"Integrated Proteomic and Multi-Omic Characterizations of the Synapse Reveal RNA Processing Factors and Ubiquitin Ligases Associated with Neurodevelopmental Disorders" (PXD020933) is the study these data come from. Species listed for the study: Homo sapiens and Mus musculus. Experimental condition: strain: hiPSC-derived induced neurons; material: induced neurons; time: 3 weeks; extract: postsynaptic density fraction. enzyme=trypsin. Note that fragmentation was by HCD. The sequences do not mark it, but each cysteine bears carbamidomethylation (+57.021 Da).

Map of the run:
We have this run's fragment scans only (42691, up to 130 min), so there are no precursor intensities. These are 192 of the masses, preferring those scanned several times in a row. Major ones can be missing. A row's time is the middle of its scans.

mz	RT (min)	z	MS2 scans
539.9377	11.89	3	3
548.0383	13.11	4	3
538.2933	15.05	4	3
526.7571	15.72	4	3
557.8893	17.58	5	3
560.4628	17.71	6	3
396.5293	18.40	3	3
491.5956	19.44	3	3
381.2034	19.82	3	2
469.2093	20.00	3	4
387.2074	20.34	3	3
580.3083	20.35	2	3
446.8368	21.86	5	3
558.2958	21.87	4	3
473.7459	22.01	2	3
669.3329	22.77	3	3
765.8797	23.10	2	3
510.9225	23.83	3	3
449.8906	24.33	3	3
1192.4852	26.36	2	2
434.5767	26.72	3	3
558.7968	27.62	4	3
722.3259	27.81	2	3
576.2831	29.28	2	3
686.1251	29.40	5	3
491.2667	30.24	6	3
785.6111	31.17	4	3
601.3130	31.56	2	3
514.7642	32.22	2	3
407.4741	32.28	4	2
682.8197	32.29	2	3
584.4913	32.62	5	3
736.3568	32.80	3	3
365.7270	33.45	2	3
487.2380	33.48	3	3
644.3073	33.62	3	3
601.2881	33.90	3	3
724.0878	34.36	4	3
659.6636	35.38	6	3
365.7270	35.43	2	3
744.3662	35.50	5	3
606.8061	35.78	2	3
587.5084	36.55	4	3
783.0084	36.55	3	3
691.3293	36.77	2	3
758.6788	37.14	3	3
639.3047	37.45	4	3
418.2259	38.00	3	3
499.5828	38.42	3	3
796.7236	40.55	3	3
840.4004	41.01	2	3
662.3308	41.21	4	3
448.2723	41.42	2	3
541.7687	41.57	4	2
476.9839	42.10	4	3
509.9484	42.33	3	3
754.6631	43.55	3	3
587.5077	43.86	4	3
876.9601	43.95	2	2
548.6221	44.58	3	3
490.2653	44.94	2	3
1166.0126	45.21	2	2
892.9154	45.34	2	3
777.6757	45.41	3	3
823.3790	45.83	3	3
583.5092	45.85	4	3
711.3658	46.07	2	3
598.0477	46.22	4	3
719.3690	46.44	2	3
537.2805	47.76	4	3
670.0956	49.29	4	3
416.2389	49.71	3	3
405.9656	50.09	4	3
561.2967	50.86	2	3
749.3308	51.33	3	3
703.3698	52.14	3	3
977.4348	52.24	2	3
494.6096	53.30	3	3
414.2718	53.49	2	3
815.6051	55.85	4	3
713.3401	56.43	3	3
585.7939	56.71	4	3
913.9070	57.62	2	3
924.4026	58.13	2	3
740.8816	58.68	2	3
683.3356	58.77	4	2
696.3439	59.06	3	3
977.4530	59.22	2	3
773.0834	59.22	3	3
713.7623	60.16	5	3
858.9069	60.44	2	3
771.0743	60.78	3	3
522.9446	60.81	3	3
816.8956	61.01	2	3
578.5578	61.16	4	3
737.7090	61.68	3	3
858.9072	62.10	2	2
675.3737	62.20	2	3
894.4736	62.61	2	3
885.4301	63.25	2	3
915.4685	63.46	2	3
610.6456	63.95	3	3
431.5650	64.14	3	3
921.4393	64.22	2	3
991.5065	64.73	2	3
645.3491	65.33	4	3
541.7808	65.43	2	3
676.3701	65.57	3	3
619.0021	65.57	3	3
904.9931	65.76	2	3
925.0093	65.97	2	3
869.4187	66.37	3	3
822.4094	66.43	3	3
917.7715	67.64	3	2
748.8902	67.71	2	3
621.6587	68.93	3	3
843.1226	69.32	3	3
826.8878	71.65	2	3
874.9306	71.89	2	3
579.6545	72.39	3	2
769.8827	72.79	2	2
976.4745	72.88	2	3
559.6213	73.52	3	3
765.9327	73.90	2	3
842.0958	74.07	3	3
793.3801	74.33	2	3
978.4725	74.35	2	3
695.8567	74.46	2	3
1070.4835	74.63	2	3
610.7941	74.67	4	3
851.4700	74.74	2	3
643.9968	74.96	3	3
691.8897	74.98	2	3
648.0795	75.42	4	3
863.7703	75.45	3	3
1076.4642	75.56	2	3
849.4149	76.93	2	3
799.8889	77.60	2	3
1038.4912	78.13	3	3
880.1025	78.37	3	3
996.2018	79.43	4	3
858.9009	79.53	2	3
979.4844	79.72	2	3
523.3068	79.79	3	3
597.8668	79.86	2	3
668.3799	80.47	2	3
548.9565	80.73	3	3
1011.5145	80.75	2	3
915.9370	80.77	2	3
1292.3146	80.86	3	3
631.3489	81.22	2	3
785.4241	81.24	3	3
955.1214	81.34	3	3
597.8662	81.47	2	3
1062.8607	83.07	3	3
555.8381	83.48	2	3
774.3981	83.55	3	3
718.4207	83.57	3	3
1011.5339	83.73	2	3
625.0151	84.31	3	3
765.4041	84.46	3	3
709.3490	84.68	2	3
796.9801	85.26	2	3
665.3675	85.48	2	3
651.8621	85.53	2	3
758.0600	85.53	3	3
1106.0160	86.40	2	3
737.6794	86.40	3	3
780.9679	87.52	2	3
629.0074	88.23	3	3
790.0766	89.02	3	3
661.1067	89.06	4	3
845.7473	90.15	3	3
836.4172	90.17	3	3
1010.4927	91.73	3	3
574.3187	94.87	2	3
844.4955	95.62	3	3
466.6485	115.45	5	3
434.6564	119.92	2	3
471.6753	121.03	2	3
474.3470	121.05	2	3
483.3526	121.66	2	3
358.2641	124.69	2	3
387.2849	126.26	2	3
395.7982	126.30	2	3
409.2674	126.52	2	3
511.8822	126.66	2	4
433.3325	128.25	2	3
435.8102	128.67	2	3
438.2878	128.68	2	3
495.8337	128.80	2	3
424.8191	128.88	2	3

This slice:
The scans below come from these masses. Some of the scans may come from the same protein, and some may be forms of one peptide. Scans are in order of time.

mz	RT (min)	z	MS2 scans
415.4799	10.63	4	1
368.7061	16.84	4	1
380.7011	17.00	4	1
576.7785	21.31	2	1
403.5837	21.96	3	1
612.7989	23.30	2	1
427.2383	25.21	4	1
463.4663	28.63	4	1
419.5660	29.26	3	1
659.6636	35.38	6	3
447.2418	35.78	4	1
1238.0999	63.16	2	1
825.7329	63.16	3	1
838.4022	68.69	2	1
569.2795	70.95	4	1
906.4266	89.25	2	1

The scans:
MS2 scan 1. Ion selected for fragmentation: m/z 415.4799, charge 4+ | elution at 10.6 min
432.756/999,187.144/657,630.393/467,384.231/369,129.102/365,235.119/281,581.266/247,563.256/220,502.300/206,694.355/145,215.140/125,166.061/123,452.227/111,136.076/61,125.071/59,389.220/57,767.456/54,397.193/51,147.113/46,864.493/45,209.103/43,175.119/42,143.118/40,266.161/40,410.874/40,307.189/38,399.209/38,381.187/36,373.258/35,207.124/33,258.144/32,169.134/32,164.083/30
Possible peptides:
  TLEAHKDPHKEVVR: near certain, 99%
Ions assigned:
mz,ion
432.756,y7++
187.144,a2
630.393,y5
384.231,y6++
235.119,internal-PH
502.300,y4
215.140,b2
452.227,internal-AHKD
767.456,y6
209.103,internal-AH
175.119,y1
266.161,internal-HK
307.189,y5-NH3++
381.187,internal-HKD
373.258,y3
207.124,internal-PH-CO
258.144,internal-KE

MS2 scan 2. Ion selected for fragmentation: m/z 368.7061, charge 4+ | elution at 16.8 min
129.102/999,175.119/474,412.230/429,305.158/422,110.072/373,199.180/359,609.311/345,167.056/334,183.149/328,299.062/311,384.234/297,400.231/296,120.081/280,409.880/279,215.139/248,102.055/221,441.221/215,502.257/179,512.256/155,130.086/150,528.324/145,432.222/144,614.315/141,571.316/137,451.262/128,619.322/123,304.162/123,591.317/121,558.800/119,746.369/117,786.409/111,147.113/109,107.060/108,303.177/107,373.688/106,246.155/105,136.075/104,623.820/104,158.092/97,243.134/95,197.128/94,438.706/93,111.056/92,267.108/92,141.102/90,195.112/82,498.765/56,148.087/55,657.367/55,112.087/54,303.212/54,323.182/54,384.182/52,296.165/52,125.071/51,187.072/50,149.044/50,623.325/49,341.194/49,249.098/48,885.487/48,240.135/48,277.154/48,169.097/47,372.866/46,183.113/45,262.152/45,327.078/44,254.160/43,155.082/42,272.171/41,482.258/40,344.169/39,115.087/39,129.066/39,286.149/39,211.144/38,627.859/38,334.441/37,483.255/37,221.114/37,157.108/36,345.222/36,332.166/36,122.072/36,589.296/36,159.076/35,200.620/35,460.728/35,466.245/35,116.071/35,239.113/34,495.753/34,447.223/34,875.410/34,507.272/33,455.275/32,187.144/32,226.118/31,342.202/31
Possible peptides:
  LIELKEHPAHER: near certain, 99%
Ions assigned:
mz,ion
175.119,y1
305.158,y5++
110.072,Imm-H
199.180,a2
609.311,y5
102.055,Imm-E
441.221,y3
502.257,y8++
512.256,y4
614.315,y10-H2O++
304.162,y2
558.800,y9++
746.369,y6
373.688,y6++
158.092,y1-NH3
112.087,Imm-R-NH3
623.325,y10++
372.866,y9+++
286.149,y2-H2O
221.114,y3++
157.108,y1-H2O
875.410,y7
Likely co-fragmented peptide: RPSAAPIKQVEEKPQR (5+), giving b2 254.160, y2 303.177, b3 341.194, y3 400.231, b4 412.230, y4 528.324, y5 657.367, y6 786.409

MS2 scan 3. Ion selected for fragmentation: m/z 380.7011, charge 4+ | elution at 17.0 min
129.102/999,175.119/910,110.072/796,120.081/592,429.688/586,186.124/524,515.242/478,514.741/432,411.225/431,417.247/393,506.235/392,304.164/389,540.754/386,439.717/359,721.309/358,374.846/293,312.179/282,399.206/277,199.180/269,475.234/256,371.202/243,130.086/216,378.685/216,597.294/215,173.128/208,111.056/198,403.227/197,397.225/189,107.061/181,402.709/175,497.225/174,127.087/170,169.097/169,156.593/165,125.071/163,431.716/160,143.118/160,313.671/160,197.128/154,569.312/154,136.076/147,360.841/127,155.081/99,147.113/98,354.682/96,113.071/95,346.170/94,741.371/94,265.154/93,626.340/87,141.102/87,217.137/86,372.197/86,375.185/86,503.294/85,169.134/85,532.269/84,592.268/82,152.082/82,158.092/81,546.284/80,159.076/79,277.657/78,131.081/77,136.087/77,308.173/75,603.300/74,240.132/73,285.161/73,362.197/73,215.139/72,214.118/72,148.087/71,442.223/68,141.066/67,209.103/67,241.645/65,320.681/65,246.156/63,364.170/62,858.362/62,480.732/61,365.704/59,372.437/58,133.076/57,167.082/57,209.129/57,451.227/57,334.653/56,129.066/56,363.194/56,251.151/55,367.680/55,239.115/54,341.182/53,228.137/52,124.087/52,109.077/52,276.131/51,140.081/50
Possible peptides:
  NVILMAHDGKEHR: near certain, 99%
Ions assigned:
mz,ion
175.119,y1
110.072,Imm-H
186.124,a2
540.754,y9++
439.717,y7++
312.179,y2
475.234,y8++
597.294,y10++
156.593,y2++
313.671,y5++
569.312,y4
360.841,y9+++
741.371,y6
626.340,y5
158.092,y1-NH3
285.161,y4++
214.118,b2

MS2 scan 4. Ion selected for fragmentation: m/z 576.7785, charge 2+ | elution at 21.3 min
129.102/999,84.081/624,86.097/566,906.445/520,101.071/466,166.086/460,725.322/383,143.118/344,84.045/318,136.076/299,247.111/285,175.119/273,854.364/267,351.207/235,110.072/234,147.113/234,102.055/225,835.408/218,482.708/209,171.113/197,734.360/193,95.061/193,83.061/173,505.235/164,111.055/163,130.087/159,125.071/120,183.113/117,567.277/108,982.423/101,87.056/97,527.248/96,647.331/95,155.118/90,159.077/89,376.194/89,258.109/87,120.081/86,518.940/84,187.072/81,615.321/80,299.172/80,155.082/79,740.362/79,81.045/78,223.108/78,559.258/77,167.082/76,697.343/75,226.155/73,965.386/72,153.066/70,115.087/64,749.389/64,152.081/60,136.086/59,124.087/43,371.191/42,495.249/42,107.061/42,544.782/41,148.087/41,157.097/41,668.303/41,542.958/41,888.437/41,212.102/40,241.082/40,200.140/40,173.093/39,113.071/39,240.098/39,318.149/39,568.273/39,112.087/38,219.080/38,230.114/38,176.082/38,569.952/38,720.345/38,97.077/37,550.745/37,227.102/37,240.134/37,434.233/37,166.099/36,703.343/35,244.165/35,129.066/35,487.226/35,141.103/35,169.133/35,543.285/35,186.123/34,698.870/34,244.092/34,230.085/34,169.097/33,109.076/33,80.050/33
Possible peptides:
  VM(+15.99)ATSGCAAIR: near certain, 99%
Ions assigned:
mz,ion
86.097,Imm-L/I
906.445,y9
247.111,b2
175.119,y1
835.408,y8
734.360,y7
183.113,b2-CH4SO
527.248,y10++
647.331,y6
495.249,y10-CH4SO++
544.782,prec-CH4SO++
888.437,y9-H2O
318.149,b3
568.273,prec-NH3++
112.087,Imm-R-NH3

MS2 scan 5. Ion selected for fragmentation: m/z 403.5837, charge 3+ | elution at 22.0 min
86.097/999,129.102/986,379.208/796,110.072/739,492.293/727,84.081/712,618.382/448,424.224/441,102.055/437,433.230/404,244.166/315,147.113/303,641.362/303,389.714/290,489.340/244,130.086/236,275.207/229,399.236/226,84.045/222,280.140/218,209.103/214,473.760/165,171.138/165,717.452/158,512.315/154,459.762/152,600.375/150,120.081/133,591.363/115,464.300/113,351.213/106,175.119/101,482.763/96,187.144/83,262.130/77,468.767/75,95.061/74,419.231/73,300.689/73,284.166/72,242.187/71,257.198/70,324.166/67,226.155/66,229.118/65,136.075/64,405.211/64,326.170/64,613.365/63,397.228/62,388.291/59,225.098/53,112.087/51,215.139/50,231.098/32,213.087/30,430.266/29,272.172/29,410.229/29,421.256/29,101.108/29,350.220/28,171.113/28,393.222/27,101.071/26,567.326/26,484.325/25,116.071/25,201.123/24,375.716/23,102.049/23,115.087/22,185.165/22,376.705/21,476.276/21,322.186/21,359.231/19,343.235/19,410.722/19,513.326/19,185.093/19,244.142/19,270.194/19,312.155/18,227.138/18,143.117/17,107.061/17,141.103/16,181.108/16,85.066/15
Possible peptides:
  HAAVLVETIKK: near certain, 99%
Ions assigned:
mz,ion
86.097,Imm-L/I
129.102,y1-H2O
379.208,b4
110.072,Imm-H
492.293,b5
84.081,Imm-K-NH3
618.382,y5
102.055,Imm-E
147.113,y1
489.340,y4
130.086,y1-NH3
275.207,y2
84.045,Imm-E-H2O
280.140,b3
209.103,b2
717.452,y6
600.375,y5-H2O
591.363,b6
464.300,a5
351.213,a4
187.144,internal-TI-CO
262.130,b3-H2O
300.689,y5-H2O++
242.187,internal-IK
257.198,y2-H2O
229.118,internal-VE
388.291,y3
215.139,internal-TI
231.098,internal-ET
213.087,internal-ET-H2O
101.108,Imm-K
350.220,y6-H2O++
171.113,internal-AV
201.123,internal-VE-CO
359.231,y6++
343.235,internal-TIK
143.117,internal-AV-CO
181.108,a2

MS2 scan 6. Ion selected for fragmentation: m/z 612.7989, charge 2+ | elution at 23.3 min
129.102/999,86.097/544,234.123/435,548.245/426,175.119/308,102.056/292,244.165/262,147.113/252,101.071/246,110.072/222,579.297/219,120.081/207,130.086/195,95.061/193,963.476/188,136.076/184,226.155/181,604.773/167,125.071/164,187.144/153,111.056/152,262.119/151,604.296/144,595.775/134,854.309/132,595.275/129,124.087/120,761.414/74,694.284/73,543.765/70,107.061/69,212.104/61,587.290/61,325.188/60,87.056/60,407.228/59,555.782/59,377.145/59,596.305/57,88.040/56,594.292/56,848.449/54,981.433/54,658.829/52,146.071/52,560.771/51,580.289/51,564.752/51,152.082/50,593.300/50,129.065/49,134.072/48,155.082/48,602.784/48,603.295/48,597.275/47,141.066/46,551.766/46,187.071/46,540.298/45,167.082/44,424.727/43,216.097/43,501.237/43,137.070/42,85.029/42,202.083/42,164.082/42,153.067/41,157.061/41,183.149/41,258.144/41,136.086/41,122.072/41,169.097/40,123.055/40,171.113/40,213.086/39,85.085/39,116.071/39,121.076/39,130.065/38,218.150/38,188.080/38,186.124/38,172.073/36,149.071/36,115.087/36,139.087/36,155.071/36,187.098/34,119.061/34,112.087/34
Possible peptides:
  NFDSPKEYPK: near certain, 99%
Ions assigned:
mz,ion
129.102,y1-H2O
234.123,a2
102.056,Imm-E
244.165,y2
147.113,y1
120.081,Imm-F
130.086,y1-NH3
963.476,y8
136.076,Imm-Y
226.155,y2-H2O
262.119,b2
761.414,y6
87.056,a1
407.228,y3
555.782,y9++
377.145,b3
88.040,Imm-D
848.449,y7
981.433,b8
424.727,y7++

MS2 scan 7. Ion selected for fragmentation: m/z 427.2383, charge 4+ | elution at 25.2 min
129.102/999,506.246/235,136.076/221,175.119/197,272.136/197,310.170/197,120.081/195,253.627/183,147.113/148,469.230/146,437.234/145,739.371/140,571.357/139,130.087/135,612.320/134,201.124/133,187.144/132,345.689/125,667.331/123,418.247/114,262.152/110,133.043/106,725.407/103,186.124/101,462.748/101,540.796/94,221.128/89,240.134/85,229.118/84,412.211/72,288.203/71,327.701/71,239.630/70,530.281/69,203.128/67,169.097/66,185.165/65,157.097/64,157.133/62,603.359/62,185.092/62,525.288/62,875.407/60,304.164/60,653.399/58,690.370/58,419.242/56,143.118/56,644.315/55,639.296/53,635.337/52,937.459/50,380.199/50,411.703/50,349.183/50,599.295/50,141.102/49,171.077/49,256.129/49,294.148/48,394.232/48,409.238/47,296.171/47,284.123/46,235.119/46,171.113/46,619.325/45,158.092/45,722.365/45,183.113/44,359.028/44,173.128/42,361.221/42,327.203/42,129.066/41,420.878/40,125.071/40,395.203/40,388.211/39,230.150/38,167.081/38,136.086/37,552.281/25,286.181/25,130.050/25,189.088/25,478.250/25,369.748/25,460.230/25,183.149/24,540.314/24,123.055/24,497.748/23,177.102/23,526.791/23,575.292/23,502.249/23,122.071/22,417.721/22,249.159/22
Possible peptides:
  KLPASEGVGKGTYGVSR: very likely, 90%
Ions assigned:
mz,ion
136.076,Imm-Y
175.119,y1
739.371,y7
418.247,y4
262.152,y2
462.748,y9++
540.796,y11++
158.092,y1-NH3
361.221,y3
249.159,b5++

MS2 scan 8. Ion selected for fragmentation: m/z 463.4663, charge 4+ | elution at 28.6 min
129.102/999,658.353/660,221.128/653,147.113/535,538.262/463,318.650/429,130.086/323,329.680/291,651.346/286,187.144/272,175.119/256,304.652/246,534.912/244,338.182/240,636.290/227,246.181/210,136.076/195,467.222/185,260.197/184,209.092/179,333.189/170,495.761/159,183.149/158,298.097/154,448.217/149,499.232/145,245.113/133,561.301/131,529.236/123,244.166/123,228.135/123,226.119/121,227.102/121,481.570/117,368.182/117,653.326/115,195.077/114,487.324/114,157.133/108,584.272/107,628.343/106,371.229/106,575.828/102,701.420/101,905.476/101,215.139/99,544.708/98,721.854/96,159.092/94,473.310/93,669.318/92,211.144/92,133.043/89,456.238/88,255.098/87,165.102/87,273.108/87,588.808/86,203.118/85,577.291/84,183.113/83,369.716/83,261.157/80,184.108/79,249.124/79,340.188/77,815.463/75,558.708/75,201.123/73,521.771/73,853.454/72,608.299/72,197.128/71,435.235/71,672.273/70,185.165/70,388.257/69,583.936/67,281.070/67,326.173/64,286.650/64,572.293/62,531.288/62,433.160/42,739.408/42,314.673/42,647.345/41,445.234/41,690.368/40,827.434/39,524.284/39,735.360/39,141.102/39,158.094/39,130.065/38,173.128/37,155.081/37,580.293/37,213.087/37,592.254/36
Possible peptides:
  TFCHWEHDNHVQLK: near certain, 99%
Ions assigned:
mz,ion
129.102,y1-H2O
221.128,a2
147.113,y1
130.086,y1-NH3
534.912,y12+++
260.197,y2
495.761,y8++
244.166,y4++
481.570,y11+++
653.326,y10++
487.324,y4
584.272,y13+++ iso1
371.229,y3-NH3
721.854,y11++
159.092,Imm-W
133.043,Imm-C(cam)
369.716,y6++
249.124,b2
853.454,y7
388.257,y3
583.936,y13+++

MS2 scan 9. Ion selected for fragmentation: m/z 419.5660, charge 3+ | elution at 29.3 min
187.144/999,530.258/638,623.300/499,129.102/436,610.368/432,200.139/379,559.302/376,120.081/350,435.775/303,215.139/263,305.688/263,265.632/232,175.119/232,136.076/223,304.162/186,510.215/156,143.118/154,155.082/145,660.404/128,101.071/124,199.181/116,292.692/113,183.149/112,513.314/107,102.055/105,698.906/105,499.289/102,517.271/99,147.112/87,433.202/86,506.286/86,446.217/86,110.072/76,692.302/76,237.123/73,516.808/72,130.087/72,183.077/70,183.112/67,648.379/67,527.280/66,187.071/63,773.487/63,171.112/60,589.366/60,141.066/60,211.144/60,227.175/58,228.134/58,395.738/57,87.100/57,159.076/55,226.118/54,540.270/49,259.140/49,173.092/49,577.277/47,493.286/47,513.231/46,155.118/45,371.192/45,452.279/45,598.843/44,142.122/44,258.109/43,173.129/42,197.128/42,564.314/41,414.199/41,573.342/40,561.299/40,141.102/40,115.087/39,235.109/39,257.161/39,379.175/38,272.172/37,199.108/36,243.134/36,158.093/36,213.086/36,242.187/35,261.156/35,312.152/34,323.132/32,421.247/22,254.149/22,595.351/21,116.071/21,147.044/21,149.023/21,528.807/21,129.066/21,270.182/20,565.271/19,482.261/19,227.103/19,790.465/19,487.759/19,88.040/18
Possible peptides:
  EAADPLASKLNK: very likely, 90%
Ions assigned:
mz,ion
129.102,y1-H2O
435.775,y8++
660.404,y6
102.055,a1
147.112,y1
130.087,y1-NH3
183.077,b2-H2O
773.487,y7
589.366,y5
173.092,a2
493.286,y9++
261.156,y2
528.807,y10++
88.040,Imm-D

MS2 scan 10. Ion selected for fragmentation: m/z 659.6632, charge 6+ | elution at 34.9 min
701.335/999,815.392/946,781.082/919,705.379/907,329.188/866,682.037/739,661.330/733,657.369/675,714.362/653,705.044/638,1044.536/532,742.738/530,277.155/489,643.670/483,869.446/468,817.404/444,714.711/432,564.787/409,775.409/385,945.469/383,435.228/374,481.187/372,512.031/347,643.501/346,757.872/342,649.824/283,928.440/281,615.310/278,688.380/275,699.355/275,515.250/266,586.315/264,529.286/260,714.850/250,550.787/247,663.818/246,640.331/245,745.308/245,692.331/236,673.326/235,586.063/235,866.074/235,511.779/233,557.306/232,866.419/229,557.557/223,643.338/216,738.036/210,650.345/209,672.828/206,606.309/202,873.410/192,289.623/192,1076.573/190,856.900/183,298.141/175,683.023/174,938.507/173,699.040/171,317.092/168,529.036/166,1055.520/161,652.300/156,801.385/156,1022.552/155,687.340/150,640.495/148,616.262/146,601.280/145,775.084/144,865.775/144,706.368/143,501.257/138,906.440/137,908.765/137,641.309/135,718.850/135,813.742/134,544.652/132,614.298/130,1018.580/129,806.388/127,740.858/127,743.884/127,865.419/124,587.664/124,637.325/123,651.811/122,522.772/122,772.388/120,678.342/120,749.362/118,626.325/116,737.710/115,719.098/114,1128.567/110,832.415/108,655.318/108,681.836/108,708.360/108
Possible peptides: none found

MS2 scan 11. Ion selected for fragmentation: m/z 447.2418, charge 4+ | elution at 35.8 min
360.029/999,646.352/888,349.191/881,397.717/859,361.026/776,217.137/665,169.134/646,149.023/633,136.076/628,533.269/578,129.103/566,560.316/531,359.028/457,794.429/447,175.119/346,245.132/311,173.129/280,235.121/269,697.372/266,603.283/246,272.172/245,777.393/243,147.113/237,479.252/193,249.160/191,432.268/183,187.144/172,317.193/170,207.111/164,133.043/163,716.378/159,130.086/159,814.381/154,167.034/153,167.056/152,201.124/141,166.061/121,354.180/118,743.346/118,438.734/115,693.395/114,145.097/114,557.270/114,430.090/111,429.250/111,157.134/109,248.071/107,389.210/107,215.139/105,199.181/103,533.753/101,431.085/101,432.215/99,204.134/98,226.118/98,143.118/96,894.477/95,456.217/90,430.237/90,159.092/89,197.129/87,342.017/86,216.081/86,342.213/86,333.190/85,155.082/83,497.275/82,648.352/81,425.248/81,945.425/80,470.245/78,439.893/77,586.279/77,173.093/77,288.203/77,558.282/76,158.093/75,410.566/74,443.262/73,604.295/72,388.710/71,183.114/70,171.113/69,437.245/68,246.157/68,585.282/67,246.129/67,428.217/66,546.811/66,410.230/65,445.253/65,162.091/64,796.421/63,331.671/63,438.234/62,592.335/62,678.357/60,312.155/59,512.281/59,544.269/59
Possible peptides:
  NKVTCLLYPHQVSAR: near certain, 99%
Ions assigned:
mz,ion
349.191,y6++
397.717,y7++
136.076,Imm-Y
560.316,y5
794.429,y7
175.119,y1
697.372,y6
479.252,y8++
133.043,Imm-C(cam)
716.378,b6
226.118,b2-NH3
342.213,b3
333.190,y3
425.248,b4-H2O
470.245,y8-H2O++
158.093,y1-NH3
443.262,b4
388.710,y7-H2O++
246.157,y2
585.282,b5-H2O
592.335,y10++
Likely co-fragmented peptide: LMITDAAR (2+), giving b2 245.132, y3 317.193, y5 533.269, y6 646.352, y7 777.393

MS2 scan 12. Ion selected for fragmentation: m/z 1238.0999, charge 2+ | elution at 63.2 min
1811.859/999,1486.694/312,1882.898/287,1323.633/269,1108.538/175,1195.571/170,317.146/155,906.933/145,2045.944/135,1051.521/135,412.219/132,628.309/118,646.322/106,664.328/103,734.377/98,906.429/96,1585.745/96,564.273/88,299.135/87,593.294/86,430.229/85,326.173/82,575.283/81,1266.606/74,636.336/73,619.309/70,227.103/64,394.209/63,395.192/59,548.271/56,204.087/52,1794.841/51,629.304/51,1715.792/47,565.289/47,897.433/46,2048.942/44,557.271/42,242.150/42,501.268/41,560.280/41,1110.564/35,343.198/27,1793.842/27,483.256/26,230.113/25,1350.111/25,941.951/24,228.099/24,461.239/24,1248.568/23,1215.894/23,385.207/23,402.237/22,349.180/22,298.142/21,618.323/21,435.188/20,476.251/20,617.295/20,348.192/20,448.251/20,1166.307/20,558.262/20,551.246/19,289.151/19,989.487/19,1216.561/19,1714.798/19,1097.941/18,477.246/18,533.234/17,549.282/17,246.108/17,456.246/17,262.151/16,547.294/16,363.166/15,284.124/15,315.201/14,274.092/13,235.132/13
Possible peptides:
  STGALYAPEVYGASGPGYGISQSSR: near certain, 99%
Ions assigned:
mz,ion
1811.859,y18
1486.694,y15
1882.898,y19
1323.633,y14
1108.538,y11
1195.571,y12
317.146,b4
906.933,y18++ iso1
2045.944,y20
1051.521,y10
412.219,b5-H2O
646.322,b7-H2O
664.328,b7
734.377,y7
906.429,y18++
1585.745,y16
564.273,y5
299.135,b4-H2O
593.294,b6
430.229,b5
326.173,internal-PEV
575.283,b6-H2O
1266.606,y13
636.336,a7
227.103,internal-PE
1794.841,y18-NH3
897.433,y8
242.150,internal-GAL
343.198,internal-TGAL
1793.842,y18-H2O
230.113,internal-TGA
941.951,y19++
228.099,b3-H2O
402.237,a5
349.180,y3
298.142,internal-APE
617.295,internal-PEVYGA
348.192,internal-ALY
289.151,a4
989.487,b10
1714.798,y17
477.246,y4
246.108,b3
262.151,y2

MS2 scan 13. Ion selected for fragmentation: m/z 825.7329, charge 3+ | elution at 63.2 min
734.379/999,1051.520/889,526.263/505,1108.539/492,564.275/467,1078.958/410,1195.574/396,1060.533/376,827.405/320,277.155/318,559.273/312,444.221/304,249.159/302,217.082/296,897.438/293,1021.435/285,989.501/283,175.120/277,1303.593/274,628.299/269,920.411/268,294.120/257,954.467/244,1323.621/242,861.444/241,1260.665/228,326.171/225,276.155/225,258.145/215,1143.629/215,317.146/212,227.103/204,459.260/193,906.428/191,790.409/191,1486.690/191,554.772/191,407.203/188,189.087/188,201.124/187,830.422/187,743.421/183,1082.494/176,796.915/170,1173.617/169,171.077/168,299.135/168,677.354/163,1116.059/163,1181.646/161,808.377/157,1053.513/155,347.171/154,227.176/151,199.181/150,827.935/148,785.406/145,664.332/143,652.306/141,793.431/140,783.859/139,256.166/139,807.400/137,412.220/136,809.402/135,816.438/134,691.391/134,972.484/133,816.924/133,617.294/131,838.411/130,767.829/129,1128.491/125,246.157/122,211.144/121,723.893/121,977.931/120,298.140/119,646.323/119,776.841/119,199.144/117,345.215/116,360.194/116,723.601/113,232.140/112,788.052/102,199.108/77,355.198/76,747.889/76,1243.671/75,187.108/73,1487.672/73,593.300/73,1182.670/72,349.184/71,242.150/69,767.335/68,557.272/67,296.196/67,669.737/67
The same neutral mass as scan 12, in a different charge state and at about the same time. The peaks in common include that scan's y7, y8, y10, y11, y12, y14, y15 and y18++.
Possible peptides:
  STGALYAPEVYGASGPGYGISQSSR: near certain, 99%
Ions assigned:
mz,ion
734.379,y7
1051.520,y10
526.263,y10++
1108.539,y11
564.275,y5
1195.574,y12
897.438,y8
989.501,b10
175.120,y1
954.467,y9
1323.621,y14
326.171,internal-PEV
258.145,internal-GIS
317.146,b4
906.428,y18++
1486.690,y15
554.772,y11++
189.087,b2
171.077,b2-H2O
299.135,b4-H2O
677.354,y6
664.332,b7
412.220,b5-H2O
617.294,internal-PEVYGA
298.140,internal-APE
646.323,b7-H2O
593.300,b6
349.184,y3
242.150,internal-GAL

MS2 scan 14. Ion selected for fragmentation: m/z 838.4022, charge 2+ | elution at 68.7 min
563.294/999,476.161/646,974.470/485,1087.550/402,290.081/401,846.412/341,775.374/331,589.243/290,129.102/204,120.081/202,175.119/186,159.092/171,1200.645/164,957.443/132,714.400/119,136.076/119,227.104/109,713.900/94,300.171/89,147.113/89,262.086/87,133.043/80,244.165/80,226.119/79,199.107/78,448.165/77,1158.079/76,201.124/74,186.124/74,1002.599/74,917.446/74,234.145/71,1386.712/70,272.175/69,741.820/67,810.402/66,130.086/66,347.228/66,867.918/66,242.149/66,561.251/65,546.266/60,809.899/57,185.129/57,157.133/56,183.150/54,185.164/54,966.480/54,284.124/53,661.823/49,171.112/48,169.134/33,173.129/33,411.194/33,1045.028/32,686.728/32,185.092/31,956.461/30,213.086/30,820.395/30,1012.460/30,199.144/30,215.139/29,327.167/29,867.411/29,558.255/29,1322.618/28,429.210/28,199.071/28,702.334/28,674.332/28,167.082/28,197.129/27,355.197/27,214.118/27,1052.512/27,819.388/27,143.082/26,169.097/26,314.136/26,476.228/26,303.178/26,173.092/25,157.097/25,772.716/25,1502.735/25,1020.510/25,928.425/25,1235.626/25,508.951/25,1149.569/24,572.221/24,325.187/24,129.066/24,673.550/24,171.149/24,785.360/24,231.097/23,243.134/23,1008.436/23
Possible peptides:
  CEWLIQAPDPYQR: near certain, 99%
Ions assigned:
mz,ion
563.294,y4
476.161,b3
974.470,y8
1087.550,y9
290.081,b2
846.412,y7
775.374,y6
589.243,b4
175.119,y1
159.092,Imm-W
1200.645,y10
957.443,y8-NH3
136.076,Imm-Y
300.171,internal-WL
262.086,a2
133.043,a1
448.165,a3
1386.712,y11
272.175,internal-WL-CO
242.149,internal-IQ
561.251,a4
546.266,y4-NH3
284.124,internal-APD
185.092,internal-PD-CO
956.461,y8-H2O
213.086,internal-PD
702.334,b5
674.332,a5
169.097,internal-AP
303.178,y2

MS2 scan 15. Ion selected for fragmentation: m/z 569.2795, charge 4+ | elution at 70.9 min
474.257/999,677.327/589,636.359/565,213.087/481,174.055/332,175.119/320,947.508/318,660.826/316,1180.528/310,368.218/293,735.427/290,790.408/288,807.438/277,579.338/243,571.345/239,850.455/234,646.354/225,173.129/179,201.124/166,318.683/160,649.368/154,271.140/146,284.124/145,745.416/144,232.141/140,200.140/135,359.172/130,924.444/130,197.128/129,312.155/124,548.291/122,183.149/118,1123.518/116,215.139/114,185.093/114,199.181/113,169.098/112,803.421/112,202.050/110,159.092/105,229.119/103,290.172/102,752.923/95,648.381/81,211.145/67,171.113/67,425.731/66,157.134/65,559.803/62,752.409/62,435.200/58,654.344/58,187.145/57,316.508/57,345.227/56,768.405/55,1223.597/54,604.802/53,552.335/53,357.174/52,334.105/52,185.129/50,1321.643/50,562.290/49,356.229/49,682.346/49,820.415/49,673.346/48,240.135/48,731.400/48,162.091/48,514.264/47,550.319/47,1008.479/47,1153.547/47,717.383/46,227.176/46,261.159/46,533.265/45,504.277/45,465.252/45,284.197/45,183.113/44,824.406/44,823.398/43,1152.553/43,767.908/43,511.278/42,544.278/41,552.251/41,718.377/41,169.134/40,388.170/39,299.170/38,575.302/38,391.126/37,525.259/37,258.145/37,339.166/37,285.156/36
Possible peptides:
  YDRLEIW(+31.99)DGFPDVGPHIGR: very likely, 90%
Ions assigned:
mz,ion
474.257,y9++
677.327,b5
636.359,y6
213.087,internal-PD
175.119,y1
947.508,y9
1180.528,b9
368.218,y7++
735.427,y7
790.408,b6
579.338,y5
850.455,y8
318.683,y6++
232.141,y2
312.155,internal-PDV
1123.518,b8
185.093,internal-PD-CO
159.092,Imm-W
290.172,y5++
171.113,internal-IG
425.731,y8++
435.200,b3
316.508,y9+++
345.227,y3
334.105,internal-W(+31.99)D
514.264,internal-DRLE
1008.479,b7
533.265,y14+++
391.126,internal-W(+31.99)DG
339.166,b5++

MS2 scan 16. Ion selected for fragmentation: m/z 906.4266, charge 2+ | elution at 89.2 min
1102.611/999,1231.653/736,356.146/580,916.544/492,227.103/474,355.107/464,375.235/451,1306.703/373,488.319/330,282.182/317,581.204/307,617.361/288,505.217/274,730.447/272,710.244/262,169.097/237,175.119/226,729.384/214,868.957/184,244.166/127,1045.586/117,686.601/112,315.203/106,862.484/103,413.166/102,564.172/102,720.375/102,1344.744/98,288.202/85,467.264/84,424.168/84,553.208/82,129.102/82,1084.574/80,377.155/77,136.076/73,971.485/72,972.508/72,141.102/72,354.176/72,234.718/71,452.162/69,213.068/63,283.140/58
Possible peptides:
  CPN(-17.03)PEEGESVLELSLR: likely, 75%
Ions assigned:
mz,ion
1102.611,y10
1231.653,y11
356.146,internal-PEE
916.544,y8
227.103,internal-PE
355.107,b3
375.235,y3
488.319,y4
581.204,b5
617.361,y5
730.447,y6
710.244,b6
175.119,y1
729.384,y13++
1045.586,y9
413.166,internal-PEEG
564.172,b5-NH3
720.375,y13-H2O++
288.202,y2
424.168,a4
553.208,a5
452.162,b4

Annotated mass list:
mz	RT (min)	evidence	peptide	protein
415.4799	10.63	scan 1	TLEAHKDPHKEVVR	CLASP2
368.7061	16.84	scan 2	LIELKEHPAHER	COPB1
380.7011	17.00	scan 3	NVILMAHDGKEHR	WDR7
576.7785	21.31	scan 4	VM(+15.99)ATSGCAAIR	CLASP2
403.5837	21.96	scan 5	HAAVLVETIKK	CLASP2
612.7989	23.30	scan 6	NFDSPKEYPK	PGM2L1
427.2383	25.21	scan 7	KLPASEGVGKGTYGVSR	WDR7
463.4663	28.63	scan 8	TFCHWEHDNHVQLK	NRP1
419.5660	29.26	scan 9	EAADPLASKLNK	COPB1
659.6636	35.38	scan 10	unknown	-
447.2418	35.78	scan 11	NKVTCLLYPHQVSAR	WDR7
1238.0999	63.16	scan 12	STGALYAPEVYGASGPGYGISQSSR	CLASP2
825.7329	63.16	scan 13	STGALYAPEVYGASGPGYGISQSSR	CLASP2
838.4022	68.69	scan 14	CEWLIQAPDPYQR	NRP1
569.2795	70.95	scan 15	YDRLEIW(+31.99)DGFPDVGPHIGR	NRP1
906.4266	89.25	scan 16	CPN(-17.03)PEEGESVLELSLR (uncertain)	PGM2L1, if the peptide is right

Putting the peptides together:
- Scans 1, 4, 5, 12 and 13: 4 peptides of CLIP-associating protein 2 (CLASP2, O75122). These scans cover residues 192-202, 251-261, 557-581 and 1148-1161 of its 1294 residues.
- Scans 2 and 9: 2 peptides of Coatomer subunit beta (COPB1, P53618). These scans cover residues 305-316 and 704-715 of its 953 residues.
- Scans 3, 7 and 11: 3 peptides of WD repeat-containing protein 7 (WDR7, Q9Y4E6). These scans cover residues 465-479, 868-884 and 1475-1487 of its 1490 residues.
- Scans 8, 14 and 15: 3 peptides of Neuropilin-1 (NRP1, O14786). These scans cover residues 54-66, 208-226 and 659-672 of its 923 residues.